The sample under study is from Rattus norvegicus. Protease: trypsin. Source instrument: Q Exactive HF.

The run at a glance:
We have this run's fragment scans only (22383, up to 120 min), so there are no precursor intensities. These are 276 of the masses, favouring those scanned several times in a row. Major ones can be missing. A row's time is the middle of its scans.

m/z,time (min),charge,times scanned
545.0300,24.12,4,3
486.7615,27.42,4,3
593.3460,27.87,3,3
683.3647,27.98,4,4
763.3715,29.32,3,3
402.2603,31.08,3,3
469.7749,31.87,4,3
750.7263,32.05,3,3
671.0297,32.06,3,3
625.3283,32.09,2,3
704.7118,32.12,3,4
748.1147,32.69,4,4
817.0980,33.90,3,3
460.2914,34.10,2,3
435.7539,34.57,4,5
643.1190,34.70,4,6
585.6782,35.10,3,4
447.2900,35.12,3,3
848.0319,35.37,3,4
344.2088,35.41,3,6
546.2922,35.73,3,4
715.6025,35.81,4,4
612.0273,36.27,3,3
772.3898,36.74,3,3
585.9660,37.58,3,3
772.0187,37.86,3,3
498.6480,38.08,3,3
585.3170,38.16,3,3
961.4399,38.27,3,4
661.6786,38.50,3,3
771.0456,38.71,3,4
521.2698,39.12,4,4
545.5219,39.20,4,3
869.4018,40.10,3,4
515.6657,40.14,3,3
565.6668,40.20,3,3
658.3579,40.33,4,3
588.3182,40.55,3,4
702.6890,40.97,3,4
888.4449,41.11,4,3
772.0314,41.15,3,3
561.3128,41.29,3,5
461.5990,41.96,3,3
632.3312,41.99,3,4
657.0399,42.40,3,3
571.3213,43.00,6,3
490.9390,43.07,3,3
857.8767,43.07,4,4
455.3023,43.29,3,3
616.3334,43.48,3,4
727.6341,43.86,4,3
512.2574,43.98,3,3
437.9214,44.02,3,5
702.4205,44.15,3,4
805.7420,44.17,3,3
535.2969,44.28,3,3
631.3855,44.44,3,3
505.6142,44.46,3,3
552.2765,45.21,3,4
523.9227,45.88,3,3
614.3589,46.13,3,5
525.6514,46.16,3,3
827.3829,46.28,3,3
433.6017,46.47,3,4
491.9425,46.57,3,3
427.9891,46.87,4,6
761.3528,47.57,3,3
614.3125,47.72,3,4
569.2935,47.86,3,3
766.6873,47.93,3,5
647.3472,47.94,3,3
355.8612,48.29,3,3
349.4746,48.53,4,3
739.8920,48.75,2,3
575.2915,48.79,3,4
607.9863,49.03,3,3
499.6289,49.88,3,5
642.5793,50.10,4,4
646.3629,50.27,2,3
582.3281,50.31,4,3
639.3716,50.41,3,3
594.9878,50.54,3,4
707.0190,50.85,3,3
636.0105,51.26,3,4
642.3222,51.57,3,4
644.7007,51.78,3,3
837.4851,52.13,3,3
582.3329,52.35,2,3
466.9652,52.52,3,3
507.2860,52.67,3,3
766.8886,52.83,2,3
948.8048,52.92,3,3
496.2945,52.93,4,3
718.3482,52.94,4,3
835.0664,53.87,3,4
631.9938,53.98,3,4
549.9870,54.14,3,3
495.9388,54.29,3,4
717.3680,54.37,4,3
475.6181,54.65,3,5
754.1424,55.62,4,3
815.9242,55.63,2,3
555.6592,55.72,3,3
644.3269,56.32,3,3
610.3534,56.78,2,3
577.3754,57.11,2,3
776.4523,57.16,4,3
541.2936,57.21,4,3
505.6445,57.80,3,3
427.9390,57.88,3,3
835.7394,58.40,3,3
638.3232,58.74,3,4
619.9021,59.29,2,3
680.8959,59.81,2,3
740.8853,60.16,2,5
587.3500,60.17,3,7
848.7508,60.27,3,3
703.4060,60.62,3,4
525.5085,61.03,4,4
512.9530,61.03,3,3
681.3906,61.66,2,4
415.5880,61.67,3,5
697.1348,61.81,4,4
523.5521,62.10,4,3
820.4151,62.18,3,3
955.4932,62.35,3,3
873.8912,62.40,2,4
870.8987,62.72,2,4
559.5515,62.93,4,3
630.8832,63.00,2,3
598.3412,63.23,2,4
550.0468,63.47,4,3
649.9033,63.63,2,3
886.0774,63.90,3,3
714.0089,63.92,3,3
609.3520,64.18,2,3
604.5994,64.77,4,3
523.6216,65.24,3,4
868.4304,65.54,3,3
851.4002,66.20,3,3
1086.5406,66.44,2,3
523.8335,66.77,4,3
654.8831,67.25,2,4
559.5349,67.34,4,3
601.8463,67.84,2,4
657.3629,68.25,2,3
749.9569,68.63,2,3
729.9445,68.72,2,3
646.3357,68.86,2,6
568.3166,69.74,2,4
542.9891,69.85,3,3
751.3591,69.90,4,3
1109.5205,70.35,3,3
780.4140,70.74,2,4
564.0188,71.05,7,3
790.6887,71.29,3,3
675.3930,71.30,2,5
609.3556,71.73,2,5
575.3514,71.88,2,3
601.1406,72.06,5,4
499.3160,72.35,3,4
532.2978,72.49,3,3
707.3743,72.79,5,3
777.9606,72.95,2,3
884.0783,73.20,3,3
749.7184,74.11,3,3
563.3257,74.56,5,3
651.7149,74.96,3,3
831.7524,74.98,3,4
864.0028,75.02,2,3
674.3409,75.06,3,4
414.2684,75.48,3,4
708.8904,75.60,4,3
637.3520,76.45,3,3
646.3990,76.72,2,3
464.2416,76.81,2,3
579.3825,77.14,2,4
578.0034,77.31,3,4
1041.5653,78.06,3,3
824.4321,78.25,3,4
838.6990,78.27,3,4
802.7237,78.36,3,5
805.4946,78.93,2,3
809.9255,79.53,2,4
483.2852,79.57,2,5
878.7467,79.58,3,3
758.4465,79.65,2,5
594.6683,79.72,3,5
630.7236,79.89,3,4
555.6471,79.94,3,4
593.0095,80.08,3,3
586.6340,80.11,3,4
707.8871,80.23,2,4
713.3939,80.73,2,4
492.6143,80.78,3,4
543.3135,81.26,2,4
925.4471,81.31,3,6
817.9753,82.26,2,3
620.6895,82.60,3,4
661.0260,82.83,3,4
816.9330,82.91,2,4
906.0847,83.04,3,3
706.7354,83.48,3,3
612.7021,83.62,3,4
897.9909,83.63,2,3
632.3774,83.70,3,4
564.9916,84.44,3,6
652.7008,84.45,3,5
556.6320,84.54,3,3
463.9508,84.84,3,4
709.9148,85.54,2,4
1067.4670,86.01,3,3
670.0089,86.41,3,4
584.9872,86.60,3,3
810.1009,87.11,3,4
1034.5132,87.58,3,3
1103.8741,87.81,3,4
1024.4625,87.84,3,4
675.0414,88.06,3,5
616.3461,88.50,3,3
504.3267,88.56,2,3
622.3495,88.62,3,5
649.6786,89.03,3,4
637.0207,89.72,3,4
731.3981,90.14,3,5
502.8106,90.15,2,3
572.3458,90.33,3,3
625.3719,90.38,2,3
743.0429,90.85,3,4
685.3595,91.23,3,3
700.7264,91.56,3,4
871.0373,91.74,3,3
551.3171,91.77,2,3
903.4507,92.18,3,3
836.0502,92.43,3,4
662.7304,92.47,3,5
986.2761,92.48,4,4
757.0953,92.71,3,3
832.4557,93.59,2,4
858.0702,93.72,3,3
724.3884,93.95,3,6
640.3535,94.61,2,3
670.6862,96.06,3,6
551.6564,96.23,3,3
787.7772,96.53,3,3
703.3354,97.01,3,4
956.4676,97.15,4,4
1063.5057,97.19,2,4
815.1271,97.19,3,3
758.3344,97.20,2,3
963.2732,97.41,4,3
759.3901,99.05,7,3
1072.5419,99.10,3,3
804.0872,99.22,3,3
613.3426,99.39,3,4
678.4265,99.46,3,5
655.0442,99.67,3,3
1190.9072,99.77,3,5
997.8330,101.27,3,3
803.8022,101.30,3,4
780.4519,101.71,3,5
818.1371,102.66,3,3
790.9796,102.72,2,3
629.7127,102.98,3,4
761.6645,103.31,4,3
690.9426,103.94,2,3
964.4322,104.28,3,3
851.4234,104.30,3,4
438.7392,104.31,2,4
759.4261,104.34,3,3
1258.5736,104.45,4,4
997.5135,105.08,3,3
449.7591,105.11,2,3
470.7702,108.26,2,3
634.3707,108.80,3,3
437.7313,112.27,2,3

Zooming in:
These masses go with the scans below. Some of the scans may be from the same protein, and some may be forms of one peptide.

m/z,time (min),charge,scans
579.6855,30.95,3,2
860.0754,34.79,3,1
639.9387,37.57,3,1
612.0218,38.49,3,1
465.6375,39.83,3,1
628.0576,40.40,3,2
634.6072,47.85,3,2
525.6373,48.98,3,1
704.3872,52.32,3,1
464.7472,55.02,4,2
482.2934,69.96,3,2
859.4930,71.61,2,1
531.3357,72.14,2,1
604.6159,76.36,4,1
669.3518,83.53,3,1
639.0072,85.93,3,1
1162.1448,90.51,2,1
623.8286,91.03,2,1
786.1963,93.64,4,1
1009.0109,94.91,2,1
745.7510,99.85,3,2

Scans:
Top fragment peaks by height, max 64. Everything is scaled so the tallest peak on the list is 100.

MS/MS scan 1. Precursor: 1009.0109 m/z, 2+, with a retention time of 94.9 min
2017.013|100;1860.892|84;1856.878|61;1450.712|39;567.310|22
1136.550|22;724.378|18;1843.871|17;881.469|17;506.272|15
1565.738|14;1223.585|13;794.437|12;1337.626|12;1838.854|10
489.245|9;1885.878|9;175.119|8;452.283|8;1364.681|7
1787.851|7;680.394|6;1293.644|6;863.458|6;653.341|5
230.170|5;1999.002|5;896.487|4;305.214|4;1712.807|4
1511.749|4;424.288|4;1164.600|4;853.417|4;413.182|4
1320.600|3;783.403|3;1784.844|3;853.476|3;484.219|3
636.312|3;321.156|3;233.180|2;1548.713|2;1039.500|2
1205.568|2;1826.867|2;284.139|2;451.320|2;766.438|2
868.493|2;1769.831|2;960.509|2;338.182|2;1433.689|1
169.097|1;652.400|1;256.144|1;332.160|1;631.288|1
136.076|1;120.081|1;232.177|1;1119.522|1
Annotation: {"175.119": "y1 +R", "338.182": "y2 +Y", "506.272": "y4 +PA", "653.341": "y5 +F", "724.378": "y6 +A", "853.417": "y7 +E", "1039.500": "y8 +W", "1136.550": "y9 +P", "1223.585": "y10 +S", "1337.626": "y11 +N", "1450.712": "y12 +L", "1565.738": "y13 +D", "452.283": "b1 +(+304.21)-F", "567.310": "b2 +D", "680.394": "b3 +L", "794.437": "b4 +N", "881.469": "b5 +S", "1164.600": "b7 +PW", "1293.644": "b8 +E", "1364.681": "b9 +A", "1511.749": "b10 +F", "321.156": "y2-NH3", "489.245": "y4-NH3", "636.312": "y5-NH3", "1119.522": "y9-NH3", "1205.568": "y10-H2O", "1320.600": "y11-NH3", "1433.689": "y12-NH3", "1548.713": "y13-NH3", "863.458": "b5-H2O", "960.509": "b6-H2O", "424.288": "a1", "652.400": "a3", "766.438": "a4", "853.476": "a5", "2017.013": "parent", "169.097": "PA internal", "256.144": "PW-CO internal", "284.139": "PW internal", "332.160": "PAY internal", "413.182": "PWE internal", "484.219": "PWEA internal", "631.288": "PWEAF internal", "120.081": "Imm-F", "136.076": "Imm-Y", "305.214": "intact tag"}
Peptide matches:
1. (+304.21)-FDLNSPWEAFPAYR	0.99

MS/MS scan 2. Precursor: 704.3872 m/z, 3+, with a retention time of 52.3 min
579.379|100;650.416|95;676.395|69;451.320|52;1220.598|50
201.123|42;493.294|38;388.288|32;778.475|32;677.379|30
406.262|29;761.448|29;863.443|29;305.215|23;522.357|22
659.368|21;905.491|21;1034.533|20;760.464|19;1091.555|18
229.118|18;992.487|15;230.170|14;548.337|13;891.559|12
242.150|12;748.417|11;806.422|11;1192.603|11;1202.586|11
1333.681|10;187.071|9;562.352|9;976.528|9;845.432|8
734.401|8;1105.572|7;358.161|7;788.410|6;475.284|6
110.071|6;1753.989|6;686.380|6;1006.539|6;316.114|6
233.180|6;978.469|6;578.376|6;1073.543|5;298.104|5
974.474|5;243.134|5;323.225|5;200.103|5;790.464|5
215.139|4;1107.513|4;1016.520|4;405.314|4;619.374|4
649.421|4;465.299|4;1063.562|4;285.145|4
Annotation: {"451.320": "y1 +K(+304.21)", "522.357": "y2 +A", "579.379": "y3 +G", "650.416": "y4 +A", "778.475": "y5 +Q", "891.559": "y6 +I", "1753.989": "y11", "229.118": "b2 +DL", "358.161": "b3 +E", "905.491": "b5 +DK(+304.21)", "1034.533": "b6 +E", "1091.555": "b7 +G", "1220.598": "b8 +E", "1333.681": "b9 +I", "562.352": "y3-NH3", "761.448": "y5-NH3", "1016.520": "b6-H2O", "1073.543": "b7-H2O", "1202.586": "b8-H2O", "201.123": "a2", "1006.539": "a6", "1063.562": "a7", "1192.603": "a8", "187.071": "EG internal", "200.103": "QA internal", "215.139": "LE-CO internal", "242.150": "IQ internal", "243.134": "LE internal", "298.104": "EGE-H2O internal", "316.114": "EGE internal", "548.337": "DK(+304.21) internal", "619.374": "K(+304.21)EG internal", "659.368": "EDK(+304.21)-H2O internal", "677.379": "EDK(+304.21) internal", "734.401": "DK(+304.21)EG internal", "748.417": "K(+304.21)EGE internal", "790.464": "LEDK(+304.21) internal", "806.422": "EDK(+304.21)E internal", "305.215": "intact tag"}
Peptide matches:
1. DLEDK(+304.21)EGEIQAGAK(+304.21)	0.98

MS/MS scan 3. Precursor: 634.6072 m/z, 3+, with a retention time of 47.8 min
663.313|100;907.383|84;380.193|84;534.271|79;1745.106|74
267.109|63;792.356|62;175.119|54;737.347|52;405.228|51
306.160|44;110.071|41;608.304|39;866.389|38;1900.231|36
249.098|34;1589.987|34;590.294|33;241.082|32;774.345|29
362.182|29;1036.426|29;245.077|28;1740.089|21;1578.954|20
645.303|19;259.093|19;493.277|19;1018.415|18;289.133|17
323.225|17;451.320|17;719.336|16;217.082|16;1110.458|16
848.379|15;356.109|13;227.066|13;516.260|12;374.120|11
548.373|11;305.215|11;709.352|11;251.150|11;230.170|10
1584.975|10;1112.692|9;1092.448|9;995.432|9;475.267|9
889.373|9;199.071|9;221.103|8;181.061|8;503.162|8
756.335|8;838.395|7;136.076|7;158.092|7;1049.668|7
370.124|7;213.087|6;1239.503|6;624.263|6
Annotation: {"175.119": "y1 +R", "306.160": "y2 +M", "405.228": "y3 +V", "534.271": "y4 +E", "663.313": "y5 +E", "792.356": "y6 +E", "907.383": "y7 +D", "1036.426": "y8 +E", "267.109": "b2 +EH", "380.193": "b3 +L", "493.277": "b4 +L", "608.304": "b5 +D", "737.347": "b6 +E", "866.389": "b7 +E", "995.432": "b8 +E", "1110.458": "b9 +D", "1239.503": "b10 +E", "158.092": "y1-NH3", "289.133": "y2-NH3", "516.260": "y4-H2O", "645.303": "y5-H2O", "774.345": "y6-H2O", "889.373": "y7-H2O", "1018.415": "y8-H2O", "249.098": "b2-H2O", "362.182": "b3-H2O", "475.267": "b4-H2O", "590.294": "b5-H2O", "719.336": "b6-H2O", "848.379": "b7-H2O", "1092.448": "b9-H2O", "709.352": "a6", "838.395": "a7", "217.082": "DE-CO internal", "227.066": "DE-H2O internal", "241.082": "EE-H2O internal", "245.077": "DE internal", "251.150": "HL internal", "259.093": "EE internal", "356.109": "DEE-H2O internal", "374.120": "DEE internal", "503.162": "DEEE internal", "110.071": "Imm-H"}
Peptide matches:
1. EHLLDEEEDEEEVMR	0.99

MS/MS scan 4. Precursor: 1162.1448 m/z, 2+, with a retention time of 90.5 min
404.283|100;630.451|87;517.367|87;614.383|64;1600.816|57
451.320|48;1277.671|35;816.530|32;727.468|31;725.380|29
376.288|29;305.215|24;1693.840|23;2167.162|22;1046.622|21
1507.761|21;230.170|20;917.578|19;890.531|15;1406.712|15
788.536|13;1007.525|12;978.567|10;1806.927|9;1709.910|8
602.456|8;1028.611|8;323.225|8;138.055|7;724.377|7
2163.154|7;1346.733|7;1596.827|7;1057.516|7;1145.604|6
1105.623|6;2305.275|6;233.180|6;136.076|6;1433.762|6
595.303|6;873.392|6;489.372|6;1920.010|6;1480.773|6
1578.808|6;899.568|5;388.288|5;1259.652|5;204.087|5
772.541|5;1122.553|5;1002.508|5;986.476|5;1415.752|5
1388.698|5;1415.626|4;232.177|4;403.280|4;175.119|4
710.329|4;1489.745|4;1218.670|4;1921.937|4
Annotation: {"451.320": "y1 +K(+304.21)", "614.383": "y2 +Y", "727.468": "y3 +I", "890.531": "y4 +Y", "1105.623": "y6 +QS", "1277.671": "y8 +N(+0.98)G", "1406.712": "y9 +E", "1507.761": "y10 +T", "1693.840": "y11 +W", "1806.927": "y12 +I", "1920.010": "y13 +I", "404.283": "b1 +(+304.21)-V", "517.367": "b2 +I", "630.451": "b3 +I", "816.530": "b4 +W", "917.578": "b5 +T", "1046.622": "b6 +E", "1218.670": "b8 +N(+0.98)G", "1346.733": "b9 +Q", "1433.762": "b10 +S", "1596.827": "b11 +Y", "1709.910": "b12 +I", "1259.652": "y8-H2O", "1388.698": "y9-H2O", "1489.745": "y10-H2O", "899.568": "b5-H2O", "1028.611": "b6-H2O", "1415.752": "b10-H2O", "1578.808": "b11-H2O", "376.288": "a1", "489.372": "a2", "602.456": "a3", "788.536": "a4", "136.076": "Imm-Y", "305.215": "intact tag"}
Peptide matches:
1. (+304.21)-VIIWTEN(+0.98)GQSYIYK(+304.21)	0.90

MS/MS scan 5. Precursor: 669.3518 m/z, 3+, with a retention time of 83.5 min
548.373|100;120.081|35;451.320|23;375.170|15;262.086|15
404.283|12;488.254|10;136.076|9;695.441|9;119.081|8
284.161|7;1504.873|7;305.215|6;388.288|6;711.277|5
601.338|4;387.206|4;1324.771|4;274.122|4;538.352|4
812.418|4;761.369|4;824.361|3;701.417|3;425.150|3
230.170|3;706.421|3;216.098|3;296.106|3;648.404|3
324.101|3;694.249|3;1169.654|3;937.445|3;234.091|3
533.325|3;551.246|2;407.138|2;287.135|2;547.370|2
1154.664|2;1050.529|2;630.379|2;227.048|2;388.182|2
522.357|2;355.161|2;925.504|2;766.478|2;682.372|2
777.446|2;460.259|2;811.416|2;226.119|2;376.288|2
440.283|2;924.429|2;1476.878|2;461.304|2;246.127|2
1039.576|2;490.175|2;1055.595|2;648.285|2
Annotation: {"451.320": "y1 +K(+304.21)", "548.373": "y2 +P", "695.441": "y3 +F", "766.478": "y4 +A", "262.086": "b2 +TC(+57.02)", "375.170": "b3 +L", "488.254": "b4 +L", "601.338": "b5 +I", "761.369": "b6 +C(+57.02)", "924.429": "b7 +Y", "234.091": "a2", "460.259": "a4", "216.098": "TN internal", "246.127": "C(+57.02)L-CO internal", "274.122": "C(+57.02)L internal", "287.135": "TNA internal", "296.106": "C(+57.02)Y-CO internal", "324.101": "C(+57.02)Y internal", "387.206": "C(+57.02)LL internal", "388.182": "TTNA internal", "407.138": "C(+57.02)YT-H2O internal", "425.150": "C(+57.02)YT internal", "120.081": "Imm-F", "136.076": "Imm-Y", "305.215": "intact tag"}
Peptide matches:
1. TC(+57.02)LLIC(+57.02)YTTNAFPK(+304.21)	0.99

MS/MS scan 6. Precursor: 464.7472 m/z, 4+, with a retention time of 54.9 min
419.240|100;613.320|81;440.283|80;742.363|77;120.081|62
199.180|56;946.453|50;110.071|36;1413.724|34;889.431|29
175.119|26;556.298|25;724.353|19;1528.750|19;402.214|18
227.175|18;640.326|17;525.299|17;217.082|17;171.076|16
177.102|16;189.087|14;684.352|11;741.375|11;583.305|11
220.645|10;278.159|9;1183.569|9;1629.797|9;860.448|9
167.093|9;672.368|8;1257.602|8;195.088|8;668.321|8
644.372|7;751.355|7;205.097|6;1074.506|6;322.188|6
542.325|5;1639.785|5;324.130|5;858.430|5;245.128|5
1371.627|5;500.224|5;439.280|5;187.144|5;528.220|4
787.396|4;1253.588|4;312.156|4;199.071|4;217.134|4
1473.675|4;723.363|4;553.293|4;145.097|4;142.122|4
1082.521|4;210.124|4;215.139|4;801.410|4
Annotation: {"175.119": "y1 +R", "322.188": "y2 +F", "419.240": "y3 +P", "210.124": "y3^2", "556.298": "y4 +H", "613.320": "y5 +G", "742.363": "y6 +E", "889.431": "y7 +F", "946.453": "y8 +G", "402.214": "y3-NH3", "724.353": "y6-H2O", "167.093": "GH-CO internal", "177.102": "GF-CO internal", "187.144": "LT-CO internal", "189.087": "TD-CO internal", "195.088": "GH internal", "199.071": "TD-H2O internal", "205.097": "GF internal", "215.139": "LT internal", "217.082": "TD internal", "217.134": "PF-CO internal", "245.128": "PF internal", "324.130": "EGH internal", "110.071": "Imm-H", "120.081": "Imm-F"}
Peptide matches:
1. (+304.21)-ILTDYGFEGHPFR	0.99

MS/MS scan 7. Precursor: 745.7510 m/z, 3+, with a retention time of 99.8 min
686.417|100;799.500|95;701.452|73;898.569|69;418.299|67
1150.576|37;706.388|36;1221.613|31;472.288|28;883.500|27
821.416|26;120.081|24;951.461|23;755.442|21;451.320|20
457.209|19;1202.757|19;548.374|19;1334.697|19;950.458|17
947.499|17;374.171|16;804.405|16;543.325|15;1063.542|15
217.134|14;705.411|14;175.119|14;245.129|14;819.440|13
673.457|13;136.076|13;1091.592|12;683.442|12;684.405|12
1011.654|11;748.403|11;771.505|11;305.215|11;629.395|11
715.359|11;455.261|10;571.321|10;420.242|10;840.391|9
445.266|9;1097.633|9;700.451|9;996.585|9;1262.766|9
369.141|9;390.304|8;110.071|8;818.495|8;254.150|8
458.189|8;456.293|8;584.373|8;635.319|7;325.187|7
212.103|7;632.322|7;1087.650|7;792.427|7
Annotation: {"175.119": "y1 +R", "635.319": "y5", "748.403": "y6 +L", "819.440": "y7 +A", "947.499": "y8 +Q", "418.299": "b1 +(+304.21)-L", "701.452": "b4 +PSV", "456.293": "y4-CH4SO", "571.321": "y5-CH4SO", "684.405": "y6-CH4SO", "755.442": "y7-CH4SO", "883.500": "y8-CH4SO", "996.585": "y9-CH4SO", "1097.633": "y10-CH4SO", "584.373": "b3-H2O", "683.442": "b4-H2O", "390.304": "a1", "673.457": "a4", "374.171": "PFE internal", "120.081": "Imm-F", "305.215": "intact tag"}
Peptide matches:
1. (+304.21)-LPSVPFETIQALDVVM(+15.99)R	0.90

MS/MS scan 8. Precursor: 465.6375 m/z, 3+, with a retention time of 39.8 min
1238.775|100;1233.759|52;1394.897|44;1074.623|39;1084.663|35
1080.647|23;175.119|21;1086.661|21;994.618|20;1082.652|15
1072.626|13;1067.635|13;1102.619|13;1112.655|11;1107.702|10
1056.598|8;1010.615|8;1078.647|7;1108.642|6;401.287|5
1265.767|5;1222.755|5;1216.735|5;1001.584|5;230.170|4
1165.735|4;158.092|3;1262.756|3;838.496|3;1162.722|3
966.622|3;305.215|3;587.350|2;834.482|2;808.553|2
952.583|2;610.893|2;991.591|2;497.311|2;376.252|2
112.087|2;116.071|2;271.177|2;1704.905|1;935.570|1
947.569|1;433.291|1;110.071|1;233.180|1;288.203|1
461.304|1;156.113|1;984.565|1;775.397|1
Annotation: {"175.119": "y1 +R", "288.203": "y2 +L", "401.287": "y3 +I", "587.350": "y5 +GE", "376.252": "b1 +(+304.21)-A", "808.553": "b2 +K(+304.21)", "433.291": "b3^2 +G", "994.618": "b4 +E", "1107.702": "b5 +I", "610.893": "b6^2 +L", "158.092": "y1-NH3", "271.177": "y2-NH3", "966.622": "a4", "1394.897": "parent", "112.087": "Imm-R-NH3", "305.215": "intact tag"}
Peptide matches:
1. (+304.21)-AK(+304.21)GEILR	0.90

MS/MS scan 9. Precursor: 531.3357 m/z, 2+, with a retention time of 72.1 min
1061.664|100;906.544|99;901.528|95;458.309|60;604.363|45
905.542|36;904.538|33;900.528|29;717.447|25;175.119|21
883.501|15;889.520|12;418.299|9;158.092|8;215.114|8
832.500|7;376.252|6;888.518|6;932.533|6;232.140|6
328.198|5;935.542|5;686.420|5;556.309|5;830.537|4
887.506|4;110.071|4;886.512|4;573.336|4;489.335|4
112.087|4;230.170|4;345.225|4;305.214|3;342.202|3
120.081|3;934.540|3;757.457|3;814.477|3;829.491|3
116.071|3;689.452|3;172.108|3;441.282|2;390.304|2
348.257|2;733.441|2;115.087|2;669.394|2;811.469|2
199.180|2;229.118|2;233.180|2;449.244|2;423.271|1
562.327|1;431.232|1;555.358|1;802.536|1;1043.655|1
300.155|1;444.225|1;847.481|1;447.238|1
Annotation: {"175.119": "y1 +R", "232.140": "y2 +G", "345.225": "y3 +I", "458.309": "y4 +L", "573.336": "y5 +D", "686.420": "y6 +I", "376.252": "b1 +(+304.21)-A", "489.335": "b2 +I", "604.363": "b3 +D", "717.447": "b4 +L", "830.537": "b5 +I", "158.092": "y1-NH3", "215.114": "y2-NH3", "328.198": "y3-NH3", "441.282": "y4-NH3", "556.309": "y5-NH3", "669.394": "y6-NH3", "348.257": "a1", "689.452": "a4", "802.536": "a5", "1061.664": "parent", "342.202": "IDL internal", "112.087": "Imm-R-NH3", "305.214": "intact tag"}
Peptide matches:
1. (+304.21)-AIDLIGR	0.95

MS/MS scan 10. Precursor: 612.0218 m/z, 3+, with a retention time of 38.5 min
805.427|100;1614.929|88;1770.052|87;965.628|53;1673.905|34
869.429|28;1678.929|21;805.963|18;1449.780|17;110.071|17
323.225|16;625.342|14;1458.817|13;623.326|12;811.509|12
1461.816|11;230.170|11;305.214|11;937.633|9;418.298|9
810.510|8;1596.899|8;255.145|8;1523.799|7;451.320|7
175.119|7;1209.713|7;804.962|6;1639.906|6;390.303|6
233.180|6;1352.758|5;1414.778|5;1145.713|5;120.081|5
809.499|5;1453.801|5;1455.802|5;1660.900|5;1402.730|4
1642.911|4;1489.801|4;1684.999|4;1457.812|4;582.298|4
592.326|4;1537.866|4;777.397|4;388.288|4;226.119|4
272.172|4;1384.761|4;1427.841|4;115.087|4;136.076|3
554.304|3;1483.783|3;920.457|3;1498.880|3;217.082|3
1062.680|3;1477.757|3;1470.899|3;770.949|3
Annotation: {"175.119": "y1 +R", "272.172": "y2 +P", "625.342": "y6", "869.429": "y8 +PM(+15.99)", "418.298": "b1 +(+304.21)-I", "965.628": "b3 +K(+304.21)D", "1062.680": "b4 +P", "1209.713": "b5 +M(+15.99)", "255.145": "y2-NH3", "805.427": "y8-CH4SO", "920.457": "y9-CH4SO", "1352.758": "y10-CH4SO", "1145.713": "b5-CH4SO", "1427.841": "b8-CH4SO", "1498.880": "b9-CH4SO", "1642.911": "b10-NH3", "390.303": "a1", "937.633": "a3", "305.214": "intact tag"}
Peptide matches:
1. (+304.21)-IK(+304.21)DPM(+15.99)PQGAPR	0.99

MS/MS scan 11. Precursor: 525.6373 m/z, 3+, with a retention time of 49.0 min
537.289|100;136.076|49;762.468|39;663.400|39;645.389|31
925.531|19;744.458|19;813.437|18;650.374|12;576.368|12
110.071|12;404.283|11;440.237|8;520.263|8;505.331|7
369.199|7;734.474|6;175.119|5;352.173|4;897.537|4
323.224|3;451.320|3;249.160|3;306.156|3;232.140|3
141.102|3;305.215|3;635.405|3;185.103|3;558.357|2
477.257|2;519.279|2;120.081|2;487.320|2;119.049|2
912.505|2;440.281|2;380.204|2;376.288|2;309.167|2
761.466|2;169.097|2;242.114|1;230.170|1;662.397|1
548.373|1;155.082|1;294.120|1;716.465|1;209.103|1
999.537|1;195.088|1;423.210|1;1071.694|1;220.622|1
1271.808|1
Annotation: {"175.119": "y1 +R", "232.140": "y2 +G", "369.199": "y3 +H", "185.103": "y3^2", "440.237": "y4 +A", "220.622": "y4^2", "537.289": "y5 +P", "650.374": "y6 +I", "813.437": "y7 +Y", "912.505": "y8 +V", "999.537": "y9 +S", "404.283": "b1 +(+304.21)-V", "505.331": "b2 +T", "576.368": "b3 +A", "663.400": "b4 +S", "762.468": "b5 +V", "925.531": "b6 +Y", "352.173": "y3-NH3", "423.210": "y4-NH3", "520.263": "y5-NH3", "487.320": "b2-H2O", "558.357": "b3-H2O", "645.389": "b4-H2O", "744.458": "b5-H2O", "376.288": "a1", "548.373": "a3", "635.405": "a4", "734.474": "a5", "897.537": "a6", "141.102": "PA-CO internal", "169.097": "PA internal", "195.088": "HG internal", "209.103": "AH internal", "306.156": "PAH internal", "110.071": "Imm-H", "136.076": "Imm-Y", "305.215": "intact tag"}
Peptide matches:
1. (+304.21)-VTASVYIPAHGR	0.99

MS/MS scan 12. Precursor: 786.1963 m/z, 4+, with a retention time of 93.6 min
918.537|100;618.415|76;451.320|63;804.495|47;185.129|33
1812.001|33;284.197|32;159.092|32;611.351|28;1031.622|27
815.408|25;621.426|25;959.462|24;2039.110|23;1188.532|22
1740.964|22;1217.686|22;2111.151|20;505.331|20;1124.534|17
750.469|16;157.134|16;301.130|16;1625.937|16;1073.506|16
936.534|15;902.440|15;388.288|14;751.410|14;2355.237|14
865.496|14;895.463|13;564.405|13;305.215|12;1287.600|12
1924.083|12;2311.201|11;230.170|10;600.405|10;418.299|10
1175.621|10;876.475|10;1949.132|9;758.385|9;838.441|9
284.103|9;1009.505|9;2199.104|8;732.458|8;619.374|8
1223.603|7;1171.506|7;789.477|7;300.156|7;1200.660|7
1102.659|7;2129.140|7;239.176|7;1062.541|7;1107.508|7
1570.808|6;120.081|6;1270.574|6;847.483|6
Annotation: {"451.320": "y1 +K(+304.21)", "564.405": "y2 +L", "621.426": "y3 +G", "750.469": "y4 +E", "865.496": "y5 +N(+0.98)", "936.534": "y6 +A", "1625.937": "y9 +K(+304.21)QE", "1740.964": "y10 +D", "1812.001": "y11 +A", "2111.151": "y14 +ADI", "418.299": "b1 +(+304.21)-L", "505.331": "b2 +S", "618.415": "b3 +I", "804.495": "b4 +W", "918.537": "b5 +N", "1031.622": "b6 +I", "1102.659": "b7 +A", "1217.686": "b8 +D", "1949.132": "b12", "732.458": "y4-H2O", "847.483": "y5-H2O", "1175.621": "y8-H2O", "600.405": "b3-H2O", "1200.660": "b8-NH3", "157.134": "IA-CO internal", "185.129": "IA internal", "300.156": "IAD internal", "301.130": "WN internal", "619.374": "ADK(+304.21) internal", "159.092": "Imm-W", "305.215": "intact tag"}
Peptide matches:
1. (+304.21)-LSIWNIADIADK(+304.21)QEAN(+0.98)EGLK(+304.21)	0.99

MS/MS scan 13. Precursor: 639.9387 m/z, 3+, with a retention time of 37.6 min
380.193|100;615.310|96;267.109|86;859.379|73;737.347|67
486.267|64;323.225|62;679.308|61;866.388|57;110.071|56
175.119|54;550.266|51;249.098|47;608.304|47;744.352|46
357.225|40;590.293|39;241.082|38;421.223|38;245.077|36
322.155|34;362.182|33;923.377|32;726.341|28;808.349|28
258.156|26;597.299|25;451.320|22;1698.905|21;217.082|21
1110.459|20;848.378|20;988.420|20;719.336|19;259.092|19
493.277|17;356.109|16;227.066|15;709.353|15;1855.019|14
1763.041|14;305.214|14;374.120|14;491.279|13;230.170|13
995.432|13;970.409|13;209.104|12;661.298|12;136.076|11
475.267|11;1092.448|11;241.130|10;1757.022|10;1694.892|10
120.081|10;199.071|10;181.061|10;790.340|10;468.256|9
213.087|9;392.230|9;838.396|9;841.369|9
Against scan 3, the neutral mass is about 15.99 Da heavier. Shared peaks include that scan's b3, b4, b5, b6, b7, b8, b9 and y1. Moved by the same mass: scan 3's y2 to 322.155, y3 to 421.223, y4 to 550.266, y5 to 679.308, y6 to 808.349.
Annotation: {"175.119": "y1 +R", "322.155": "y2 +M(+15.99)", "421.223": "y3 +V", "550.266": "y4 +E", "679.308": "y5 +E", "808.349": "y6 +E", "923.377": "y7 +D", "267.109": "b2 +EH", "380.193": "b3 +L", "493.277": "b4 +L", "608.304": "b5 +D", "737.347": "b6 +E", "866.388": "b7 +E", "995.432": "b8 +E", "1110.459": "b9 +D", "258.156": "y2-CH4SO", "357.225": "y3-CH4SO", "486.267": "y4-CH4SO", "615.310": "y5-CH4SO", "661.298": "y5-H2O", "744.352": "y6-CH4SO", "790.340": "y6-H2O", "859.379": "y7-CH4SO", "988.420": "y8-CH4SO", "249.098": "b2-H2O", "362.182": "b3-H2O", "475.267": "b4-H2O", "590.293": "b5-H2O", "719.336": "b6-H2O", "848.378": "b7-H2O", "1092.448": "b9-H2O", "709.353": "a6", "838.396": "a7", "217.082": "DE-CO internal", "227.066": "DE-H2O internal", "241.082": "EE-H2O internal", "245.077": "DE internal", "259.092": "EE internal", "356.109": "DEE-H2O internal", "374.120": "DEE internal", "110.071": "Imm-H"}
Peptide matches:
1. EHLLDEEEDEEEVM(+15.99)R	0.99

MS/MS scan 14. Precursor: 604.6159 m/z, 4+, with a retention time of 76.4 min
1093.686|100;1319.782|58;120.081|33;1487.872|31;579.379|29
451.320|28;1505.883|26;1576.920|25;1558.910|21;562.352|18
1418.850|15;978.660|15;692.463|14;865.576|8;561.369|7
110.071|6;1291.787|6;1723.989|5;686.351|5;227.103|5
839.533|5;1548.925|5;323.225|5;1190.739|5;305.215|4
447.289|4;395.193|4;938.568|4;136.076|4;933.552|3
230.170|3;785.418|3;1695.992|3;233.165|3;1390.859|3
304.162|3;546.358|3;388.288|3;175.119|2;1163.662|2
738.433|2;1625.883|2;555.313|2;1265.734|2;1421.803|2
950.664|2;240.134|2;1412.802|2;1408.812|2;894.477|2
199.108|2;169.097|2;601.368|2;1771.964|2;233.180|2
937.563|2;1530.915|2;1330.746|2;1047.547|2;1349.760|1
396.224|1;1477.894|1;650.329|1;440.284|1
Annotation: {"451.320": "y1 +K(+304.21)", "579.379": "y2 +Q", "692.463": "y3 +L", "839.533": "y4 +F", "865.576": "b2 +(+304.21)-QK(+304.21)", "978.660": "b3 +I", "1093.686": "b4 +D", "1190.739": "b5 +P", "1319.782": "b6 +E", "1418.850": "b7 +V", "1505.883": "b8 +S", "1576.920": "b9 +A", "1723.989": "b10 +F", "561.369": "y2-H2O", "562.352": "y2-NH3", "1487.872": "b8-H2O", "1558.910": "b9-H2O", "950.664": "a3", "1291.787": "a6", "1390.859": "a7", "1477.894": "a8", "1548.925": "a9", "1695.992": "a10", "199.108": "PE-CO internal", "227.103": "PE internal", "120.081": "Imm-F", "305.215": "intact tag"}
Peptide matches:
1. (+304.21)-QK(+304.21)IDPEVSAFLQK(+304.21)	0.99

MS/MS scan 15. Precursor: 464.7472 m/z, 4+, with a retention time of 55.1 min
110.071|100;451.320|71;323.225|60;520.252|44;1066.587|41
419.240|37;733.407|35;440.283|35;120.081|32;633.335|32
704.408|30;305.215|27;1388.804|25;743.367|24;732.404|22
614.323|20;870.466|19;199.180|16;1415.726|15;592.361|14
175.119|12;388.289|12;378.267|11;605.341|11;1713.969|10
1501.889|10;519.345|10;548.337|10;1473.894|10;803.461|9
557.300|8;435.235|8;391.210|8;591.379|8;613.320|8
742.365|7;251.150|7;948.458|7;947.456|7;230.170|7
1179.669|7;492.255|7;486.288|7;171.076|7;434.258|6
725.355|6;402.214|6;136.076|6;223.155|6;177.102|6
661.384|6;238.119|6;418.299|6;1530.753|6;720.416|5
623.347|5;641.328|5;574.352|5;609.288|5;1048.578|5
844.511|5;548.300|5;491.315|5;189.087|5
Same precursor as scan 6 and at about the same time. Shared peaks include scan 6's y1, y3, y5 and y6.
Annotation: {"175.119": "y1 +R", "419.240": "y3 +PF", "613.320": "y5 +GH", "742.365": "y6 +E", "418.299": "b1 +(+304.21)-I", "402.214": "y3-NH3", "110.071": "Imm-H", "120.081": "Imm-F", "136.076": "Imm-Y", "305.215": "intact tag"}
Peptide matches:
1. (+304.21)-ILTDYGFEGHPFR	0.90

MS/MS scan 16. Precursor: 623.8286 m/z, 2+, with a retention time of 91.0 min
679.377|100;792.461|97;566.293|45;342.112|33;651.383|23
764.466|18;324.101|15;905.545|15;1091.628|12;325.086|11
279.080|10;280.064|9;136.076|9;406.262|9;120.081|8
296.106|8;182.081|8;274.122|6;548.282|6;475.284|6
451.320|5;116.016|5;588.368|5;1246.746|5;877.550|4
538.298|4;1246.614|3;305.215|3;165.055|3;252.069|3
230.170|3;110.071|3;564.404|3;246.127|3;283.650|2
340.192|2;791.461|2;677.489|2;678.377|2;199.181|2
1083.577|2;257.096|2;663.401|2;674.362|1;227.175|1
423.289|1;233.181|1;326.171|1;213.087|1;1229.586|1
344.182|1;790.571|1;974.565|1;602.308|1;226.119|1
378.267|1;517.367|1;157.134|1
Annotation: {"182.081": "y1 +Y", "342.112": "y2 +C(+57.02)", "406.262": "b1 +(+304.21)-T", "566.293": "b2 +C(+57.02)", "679.377": "b3 +L", "792.461": "b4 +L", "905.545": "b5 +I", "324.101": "y2-H2O", "548.282": "b2-H2O", "378.267": "a1", "538.298": "a2", "651.383": "a3", "764.466": "a4", "877.550": "a5", "199.181": "LL-CO internal", "227.175": "LL internal", "246.127": "C(+57.02)L-CO internal", "274.122": "C(+57.02)L internal", "136.076": "Imm-Y", "305.215": "intact tag"}
Peptide matches:
1. (+304.21)-TC(+57.02)LLIC(+57.02)Y	0.99

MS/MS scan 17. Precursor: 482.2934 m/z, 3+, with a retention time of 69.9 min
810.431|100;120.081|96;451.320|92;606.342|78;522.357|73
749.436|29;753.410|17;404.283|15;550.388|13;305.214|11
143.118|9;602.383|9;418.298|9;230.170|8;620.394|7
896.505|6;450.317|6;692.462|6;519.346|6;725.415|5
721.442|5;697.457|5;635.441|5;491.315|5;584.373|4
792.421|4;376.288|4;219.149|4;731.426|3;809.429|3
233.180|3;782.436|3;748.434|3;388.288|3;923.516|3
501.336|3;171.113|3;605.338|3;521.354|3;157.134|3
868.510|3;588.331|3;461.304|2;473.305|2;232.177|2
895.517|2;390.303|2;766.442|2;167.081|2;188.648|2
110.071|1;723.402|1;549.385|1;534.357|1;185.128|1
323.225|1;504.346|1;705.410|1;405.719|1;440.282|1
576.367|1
Annotation: {"451.320": "y1 +K(+304.21)", "522.357": "y2 +A", "635.441": "y3 +L", "692.462": "y4 +G", "404.283": "b1 +(+304.21)-V", "491.315": "b2 +S", "606.342": "b3 +D", "753.410": "b4 +F", "810.431": "b5 +G", "923.516": "b6 +L", "504.346": "y2-H2O", "473.305": "b2-H2O", "588.331": "b3-H2O", "792.421": "b5-H2O", "376.288": "a1", "725.415": "a4", "782.436": "a5", "895.517": "a6", "143.118": "GL-CO internal", "157.134": "LA-CO internal", "171.113": "GL internal", "185.128": "LA internal", "120.081": "Imm-F", "305.214": "intact tag"}
Peptide matches:
1. (+304.21)-VSDFGLAK(+304.21)	0.99

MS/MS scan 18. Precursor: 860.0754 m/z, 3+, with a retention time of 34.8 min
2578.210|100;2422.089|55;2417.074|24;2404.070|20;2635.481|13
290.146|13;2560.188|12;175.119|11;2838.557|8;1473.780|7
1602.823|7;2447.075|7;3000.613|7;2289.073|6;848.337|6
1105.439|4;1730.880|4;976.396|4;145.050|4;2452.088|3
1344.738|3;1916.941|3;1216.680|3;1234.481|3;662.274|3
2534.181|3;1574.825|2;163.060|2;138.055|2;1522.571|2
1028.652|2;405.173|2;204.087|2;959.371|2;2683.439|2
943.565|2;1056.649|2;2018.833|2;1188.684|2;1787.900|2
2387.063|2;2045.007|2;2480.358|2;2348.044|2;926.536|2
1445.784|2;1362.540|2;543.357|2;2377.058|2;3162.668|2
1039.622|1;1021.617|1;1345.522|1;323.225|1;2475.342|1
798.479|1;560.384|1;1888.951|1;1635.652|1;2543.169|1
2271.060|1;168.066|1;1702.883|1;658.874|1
Annotation: {"175.119": "y1 +R", "290.146": "y2 +D", "405.173": "y3 +D", "662.274": "y5 +QE", "848.337": "y7 +GE", "976.396": "y8 +Q", "1105.439": "y9 +E", "1234.481": "y10 +E", "1362.540": "y11 +Q", "1522.571": "y12 +C(+57.02)", "1635.652": "y13 +L", "2018.833": "y17", "560.384": "b2 +(+304.21)-VR", "943.565": "b6", "1056.649": "b7 +L", "1216.680": "b8 +C(+57.02)", "1344.738": "b9 +Q", "1473.780": "b10 +E", "1602.823": "b11 +E", "1730.880": "b12 +Q", "1787.900": "b13 +G", "1916.941": "b14 +E", "2045.007": "b15 +Q", "2289.073": "b17 +ED", "959.371": "y8-NH3", "1345.522": "y11-NH3", "543.357": "b2-NH3", "798.479": "b5-NH3", "926.536": "b6-NH3", "1039.622": "b7-NH3", "2271.060": "b17-H2O", "2387.063": "b18-NH3", "1028.652": "a7", "1188.684": "a8", "1445.784": "a10", "1574.825": "a11", "1702.883": "a12", "1888.951": "a14", "2578.210": "parent"}
Peptide matches:
1. (+304.21)-VRPGTQLC(+57.02)QEEQGEQEDDR	0.99

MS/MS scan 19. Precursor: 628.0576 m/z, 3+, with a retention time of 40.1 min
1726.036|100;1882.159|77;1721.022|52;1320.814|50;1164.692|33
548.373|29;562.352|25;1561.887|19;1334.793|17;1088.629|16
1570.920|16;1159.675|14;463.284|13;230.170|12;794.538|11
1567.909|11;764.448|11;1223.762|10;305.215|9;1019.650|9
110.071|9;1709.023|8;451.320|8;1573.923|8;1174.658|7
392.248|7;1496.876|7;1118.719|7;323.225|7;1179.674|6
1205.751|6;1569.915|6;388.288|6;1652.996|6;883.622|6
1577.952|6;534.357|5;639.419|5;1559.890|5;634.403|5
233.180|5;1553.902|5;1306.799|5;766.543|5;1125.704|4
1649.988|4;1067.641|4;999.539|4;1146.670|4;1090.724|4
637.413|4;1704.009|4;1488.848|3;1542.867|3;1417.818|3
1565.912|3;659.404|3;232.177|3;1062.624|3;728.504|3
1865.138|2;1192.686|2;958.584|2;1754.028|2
Annotation: {"451.320": "y1 +K(+304.21)", "548.373": "y2 +P", "764.448": "y4 +SE", "1088.629": "y7 +PQV", "794.538": "b2 +(+304.21)-GK(+304.21)", "1019.650": "b4 +PQ", "1118.719": "b5 +V", "1205.751": "b6 +S", "1334.793": "b7 +E", "659.404": "y3-H2O", "766.543": "a2", "1090.724": "a5", "1306.799": "a7", "1882.159": "parent", "305.215": "intact tag"}
Peptide matches:
1. (+304.21)-GK(+304.21)PQVSEPK(+304.21)	0.99
Looks chimeric with: (+304.21)-SAVPPGADK(+304.21)K(+304.21) [z=3] - b2 463.284, b3 562.352, y2 883.622, b8 999.539, y6 1223.762, y7 1320.814

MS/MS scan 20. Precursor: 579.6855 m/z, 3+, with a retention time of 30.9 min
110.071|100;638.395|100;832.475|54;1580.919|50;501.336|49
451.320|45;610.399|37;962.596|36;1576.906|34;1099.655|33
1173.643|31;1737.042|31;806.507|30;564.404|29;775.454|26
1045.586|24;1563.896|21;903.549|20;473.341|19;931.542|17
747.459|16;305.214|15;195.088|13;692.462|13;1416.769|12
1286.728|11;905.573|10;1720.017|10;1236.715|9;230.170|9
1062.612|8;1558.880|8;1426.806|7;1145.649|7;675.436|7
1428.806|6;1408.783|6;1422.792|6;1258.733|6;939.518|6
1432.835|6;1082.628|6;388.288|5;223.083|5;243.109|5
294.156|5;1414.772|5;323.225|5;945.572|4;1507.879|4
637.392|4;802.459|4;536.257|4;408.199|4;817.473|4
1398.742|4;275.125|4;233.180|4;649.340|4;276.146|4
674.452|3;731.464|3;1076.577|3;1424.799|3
Annotation: {"451.320": "y1 +K(+304.21)", "564.404": "y2 +L", "692.462": "y3 +Q", "806.507": "y4 +N", "905.573": "y5 +V", "962.596": "y6 +G", "1099.655": "y7 +H", "1236.715": "y8 +H", "501.336": "b2 +(+304.21)-PV", "638.395": "b3 +H", "775.454": "b4 +H", "832.475": "b5 +G", "931.542": "b6 +V", "1045.586": "b7 +N", "1173.643": "b8 +Q", "1286.728": "b9 +L", "674.452": "y3-H2O", "675.436": "y3-NH3", "945.572": "y6-NH3", "1082.628": "y7-NH3", "473.341": "a2", "610.399": "a3", "747.459": "a4", "903.549": "a6", "1145.649": "a8", "1258.733": "a9", "1737.042": "parent", "195.088": "HG internal", "243.109": "NQ internal", "275.125": "HH internal", "294.156": "HGV internal", "408.199": "HGVN internal", "110.071": "Imm-H", "305.214": "intact tag"}
Peptide matches:
1. (+304.21)-PVHHGVNQLK(+304.21)	0.99

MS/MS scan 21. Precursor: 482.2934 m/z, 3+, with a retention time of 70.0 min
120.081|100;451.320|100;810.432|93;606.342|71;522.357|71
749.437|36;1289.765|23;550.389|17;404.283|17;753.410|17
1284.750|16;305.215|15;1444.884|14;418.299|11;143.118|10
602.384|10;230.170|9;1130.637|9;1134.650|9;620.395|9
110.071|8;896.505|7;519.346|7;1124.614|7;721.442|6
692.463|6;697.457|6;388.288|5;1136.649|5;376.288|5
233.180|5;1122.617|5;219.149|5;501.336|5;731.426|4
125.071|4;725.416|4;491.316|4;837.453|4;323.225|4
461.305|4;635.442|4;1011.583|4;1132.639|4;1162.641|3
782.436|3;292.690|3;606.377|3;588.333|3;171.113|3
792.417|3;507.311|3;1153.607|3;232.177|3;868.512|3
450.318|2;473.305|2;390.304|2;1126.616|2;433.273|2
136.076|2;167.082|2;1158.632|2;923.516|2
Same precursor as scan 17 and at about the same time. Recurring here: that scan's b3, b4, b5, b6, y1, y2, y3 and y4.
Annotation: {"451.320": "y1 +K(+304.21)", "522.357": "y2 +A", "635.442": "y3 +L", "692.463": "y4 +G", "404.283": "b1 +(+304.21)-V", "491.316": "b2 +S", "606.342": "b3 +D", "753.410": "b4 +F", "810.432": "b5 +G", "923.516": "b6 +L", "473.305": "b2-H2O", "588.333": "b3-H2O", "792.417": "b5-H2O", "376.288": "a1", "725.416": "a4", "782.436": "a5", "143.118": "GL-CO internal", "171.113": "GL internal", "120.081": "Imm-F", "305.215": "intact tag"}
Peptide matches:
1. (+304.21)-VSDFGLAK(+304.21)	0.99

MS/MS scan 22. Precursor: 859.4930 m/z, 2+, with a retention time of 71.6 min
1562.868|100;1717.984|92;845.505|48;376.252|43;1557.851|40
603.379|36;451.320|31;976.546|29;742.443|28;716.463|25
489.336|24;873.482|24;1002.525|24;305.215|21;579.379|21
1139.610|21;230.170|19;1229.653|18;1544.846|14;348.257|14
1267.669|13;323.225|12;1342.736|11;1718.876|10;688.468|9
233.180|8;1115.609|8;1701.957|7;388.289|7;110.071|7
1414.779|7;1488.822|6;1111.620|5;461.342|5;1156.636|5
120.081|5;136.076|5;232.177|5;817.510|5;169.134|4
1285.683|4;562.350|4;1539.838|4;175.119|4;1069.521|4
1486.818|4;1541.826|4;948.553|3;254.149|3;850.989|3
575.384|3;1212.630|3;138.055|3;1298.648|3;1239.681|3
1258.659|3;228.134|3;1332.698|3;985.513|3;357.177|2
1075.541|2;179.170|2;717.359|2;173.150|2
Annotation: {"451.320": "y1 +K(+304.21)", "579.379": "y2 +Q", "742.443": "y3 +Y", "873.482": "y4 +M", "1002.525": "y5 +E", "1115.609": "y6 +I", "1229.653": "y7 +N", "1342.736": "y8 +I", "376.252": "b1 +(+304.21)-A", "489.336": "b2 +I", "603.379": "b3 +N", "716.463": "b4 +I", "845.505": "b5 +E", "976.546": "b6 +M", "1139.610": "b7 +Y", "1267.669": "b8 +Q", "562.350": "y2-NH3", "1212.630": "y7-NH3", "348.257": "a1", "461.342": "a2", "575.384": "a3", "688.468": "a4", "817.510": "a5", "948.553": "a6", "1111.620": "a7", "1239.681": "a8", "850.989": "parent-NH3^2", "1717.984": "parent", "228.134": "IN internal", "357.177": "NIE internal", "136.076": "Imm-Y", "305.215": "intact tag"}
Peptide matches:
1. (+304.21)-AINIEMYQK(+304.21)	0.99

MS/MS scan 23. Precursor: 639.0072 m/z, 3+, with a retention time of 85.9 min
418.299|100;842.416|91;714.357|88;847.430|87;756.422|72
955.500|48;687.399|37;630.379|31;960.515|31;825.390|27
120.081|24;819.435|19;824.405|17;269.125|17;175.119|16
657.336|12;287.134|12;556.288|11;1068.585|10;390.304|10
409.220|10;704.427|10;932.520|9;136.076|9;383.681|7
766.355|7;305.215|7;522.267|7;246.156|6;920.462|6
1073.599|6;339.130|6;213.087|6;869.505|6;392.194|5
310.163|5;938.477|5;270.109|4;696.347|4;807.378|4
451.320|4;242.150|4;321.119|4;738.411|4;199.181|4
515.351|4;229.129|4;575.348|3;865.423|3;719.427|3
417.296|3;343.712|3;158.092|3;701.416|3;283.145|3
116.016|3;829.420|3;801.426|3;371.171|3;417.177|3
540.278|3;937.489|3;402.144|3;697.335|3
Annotation: {"175.119": "y1 +R", "246.156": "y2 +A", "409.220": "y3 +Y", "556.288": "y4 +F", "657.336": "y5 +T", "714.357": "y6 +G", "842.416": "y7 +Q", "955.500": "y8 +L", "1068.585": "y9 +L", "418.299": "b1 +(+304.21)-L", "515.351": "b2 +P", "630.379": "b3 +D", "687.399": "b4 +G", "847.430": "b5 +C(+57.02)", "960.515": "b6 +L", "1073.599": "b7 +L", "158.092": "y1-NH3", "229.129": "y2-NH3", "392.194": "y3-NH3", "696.347": "y6-H2O", "697.335": "y6-NH3", "824.405": "y7-H2O", "825.390": "y7-NH3", "937.489": "y8-H2O", "938.477": "y8-NH3", "829.420": "b5-H2O", "390.304": "a1", "819.435": "a5", "932.520": "a6", "213.087": "PD internal", "242.150": "LQ internal", "269.125": "QGT-H2O internal", "270.109": "PDG internal", "287.134": "QGT internal", "120.081": "Imm-F", "136.076": "Imm-Y", "305.215": "intact tag"}
Peptide matches:
1. (+304.21)-LPDGC(+57.02)LLQGTFYAR	0.99

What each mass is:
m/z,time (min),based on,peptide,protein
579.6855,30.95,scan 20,(+304.21)-PVHHGVNQLK(+304.21),Rpl15
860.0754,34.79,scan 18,(+304.21)-VRPGTQLC(+57.02)QEEQGEQEDDR,Dnmt1
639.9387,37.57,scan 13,EHLLDEEEDEEEVM(+15.99)R,Wdr7
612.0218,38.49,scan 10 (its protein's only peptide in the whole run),(+304.21)-IK(+304.21)DPM(+15.99)PQGAPR,Prex1 (rests on one peptide)
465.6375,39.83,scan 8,(+304.21)-AK(+304.21)GEILR,Wdr7
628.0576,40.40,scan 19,(+304.21)-GK(+304.21)PQVSEPK(+304.21),Dnmt1
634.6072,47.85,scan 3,EHLLDEEEDEEEVMR,Wdr7
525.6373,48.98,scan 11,(+304.21)-VTASVYIPAHGR,Wdr7
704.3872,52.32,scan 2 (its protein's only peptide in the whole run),DLEDK(+304.21)EGEIQAGAK(+304.21),Dync1i2 (rests on one peptide)
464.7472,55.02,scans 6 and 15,(+304.21)-ILTDYGFEGHPFR,Ndufs3
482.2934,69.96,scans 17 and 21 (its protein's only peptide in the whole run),(+304.21)-VSDFGLAK(+304.21),Matk (rests on one peptide)
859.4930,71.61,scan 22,(+304.21)-AINIEMYQK(+304.21),Rufy2
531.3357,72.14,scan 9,(+304.21)-AIDLIGR,Wdr7 (or a close relative)
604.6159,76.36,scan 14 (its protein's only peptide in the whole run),(+304.21)-QK(+304.21)IDPEVSAFLQK(+304.21),Pmm1 (rests on one peptide)
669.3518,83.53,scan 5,TC(+57.02)LLIC(+57.02)YTTNAFPK(+304.21),Rhog
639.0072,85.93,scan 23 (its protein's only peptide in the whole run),(+304.21)-LPDGC(+57.02)LLQGTFYAR,Ubxn6 (rests on one peptide)
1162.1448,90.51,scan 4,(+304.21)-VIIWTEN(+0.98)GQSYIYK(+304.21),Wdr7
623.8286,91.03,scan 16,(+304.21)-TC(+57.02)LLIC(+57.02)Y,Rhog
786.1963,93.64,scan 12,(+304.21)-LSIWNIADIADK(+304.21)QEAN(+0.98)EGLK(+304.21),Wdr7
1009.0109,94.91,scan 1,(+304.21)-FDLNSPWEAFPAYR,Ndufs3
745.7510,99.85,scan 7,(+304.21)-LPSVPFETIQALDVVM(+15.99)R,Ago2

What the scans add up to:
- Scans 1, 6 and 15: 2 peptides of NADH dehydrogenase [ubiquinone] iron-sulfur protein 3, mitochondrial (Ndufs3, D3ZG43). These scans cover residues 268-280 and 314-327 of its 345 residues.
- Scans 3, 4, 8, 9, 11, 12 and 13: 6 peptides of WD repeat-containing protein 7 (Wdr7, Q9ERH3). These scans cover residues 271-284, 353-372, 409-420, 756-770, 1199-1205 and 1300-1306 of its 1488 residues. 1 of the peptides could also come from a close relative.
- Scans 5 and 16: 2 peptides of Rho-related GTP-binding protein RhoG (Rhog, Q32PX6). These scans cover residues 17-30 of its 191 residues.
- Scans 18 and 19: 2 peptides of DNA (cytosine-5)-methyltransferase 1 (Dnmt1, Q9Z330). These scans cover residues 221-239 and 1125-1133 of its 1622 residues.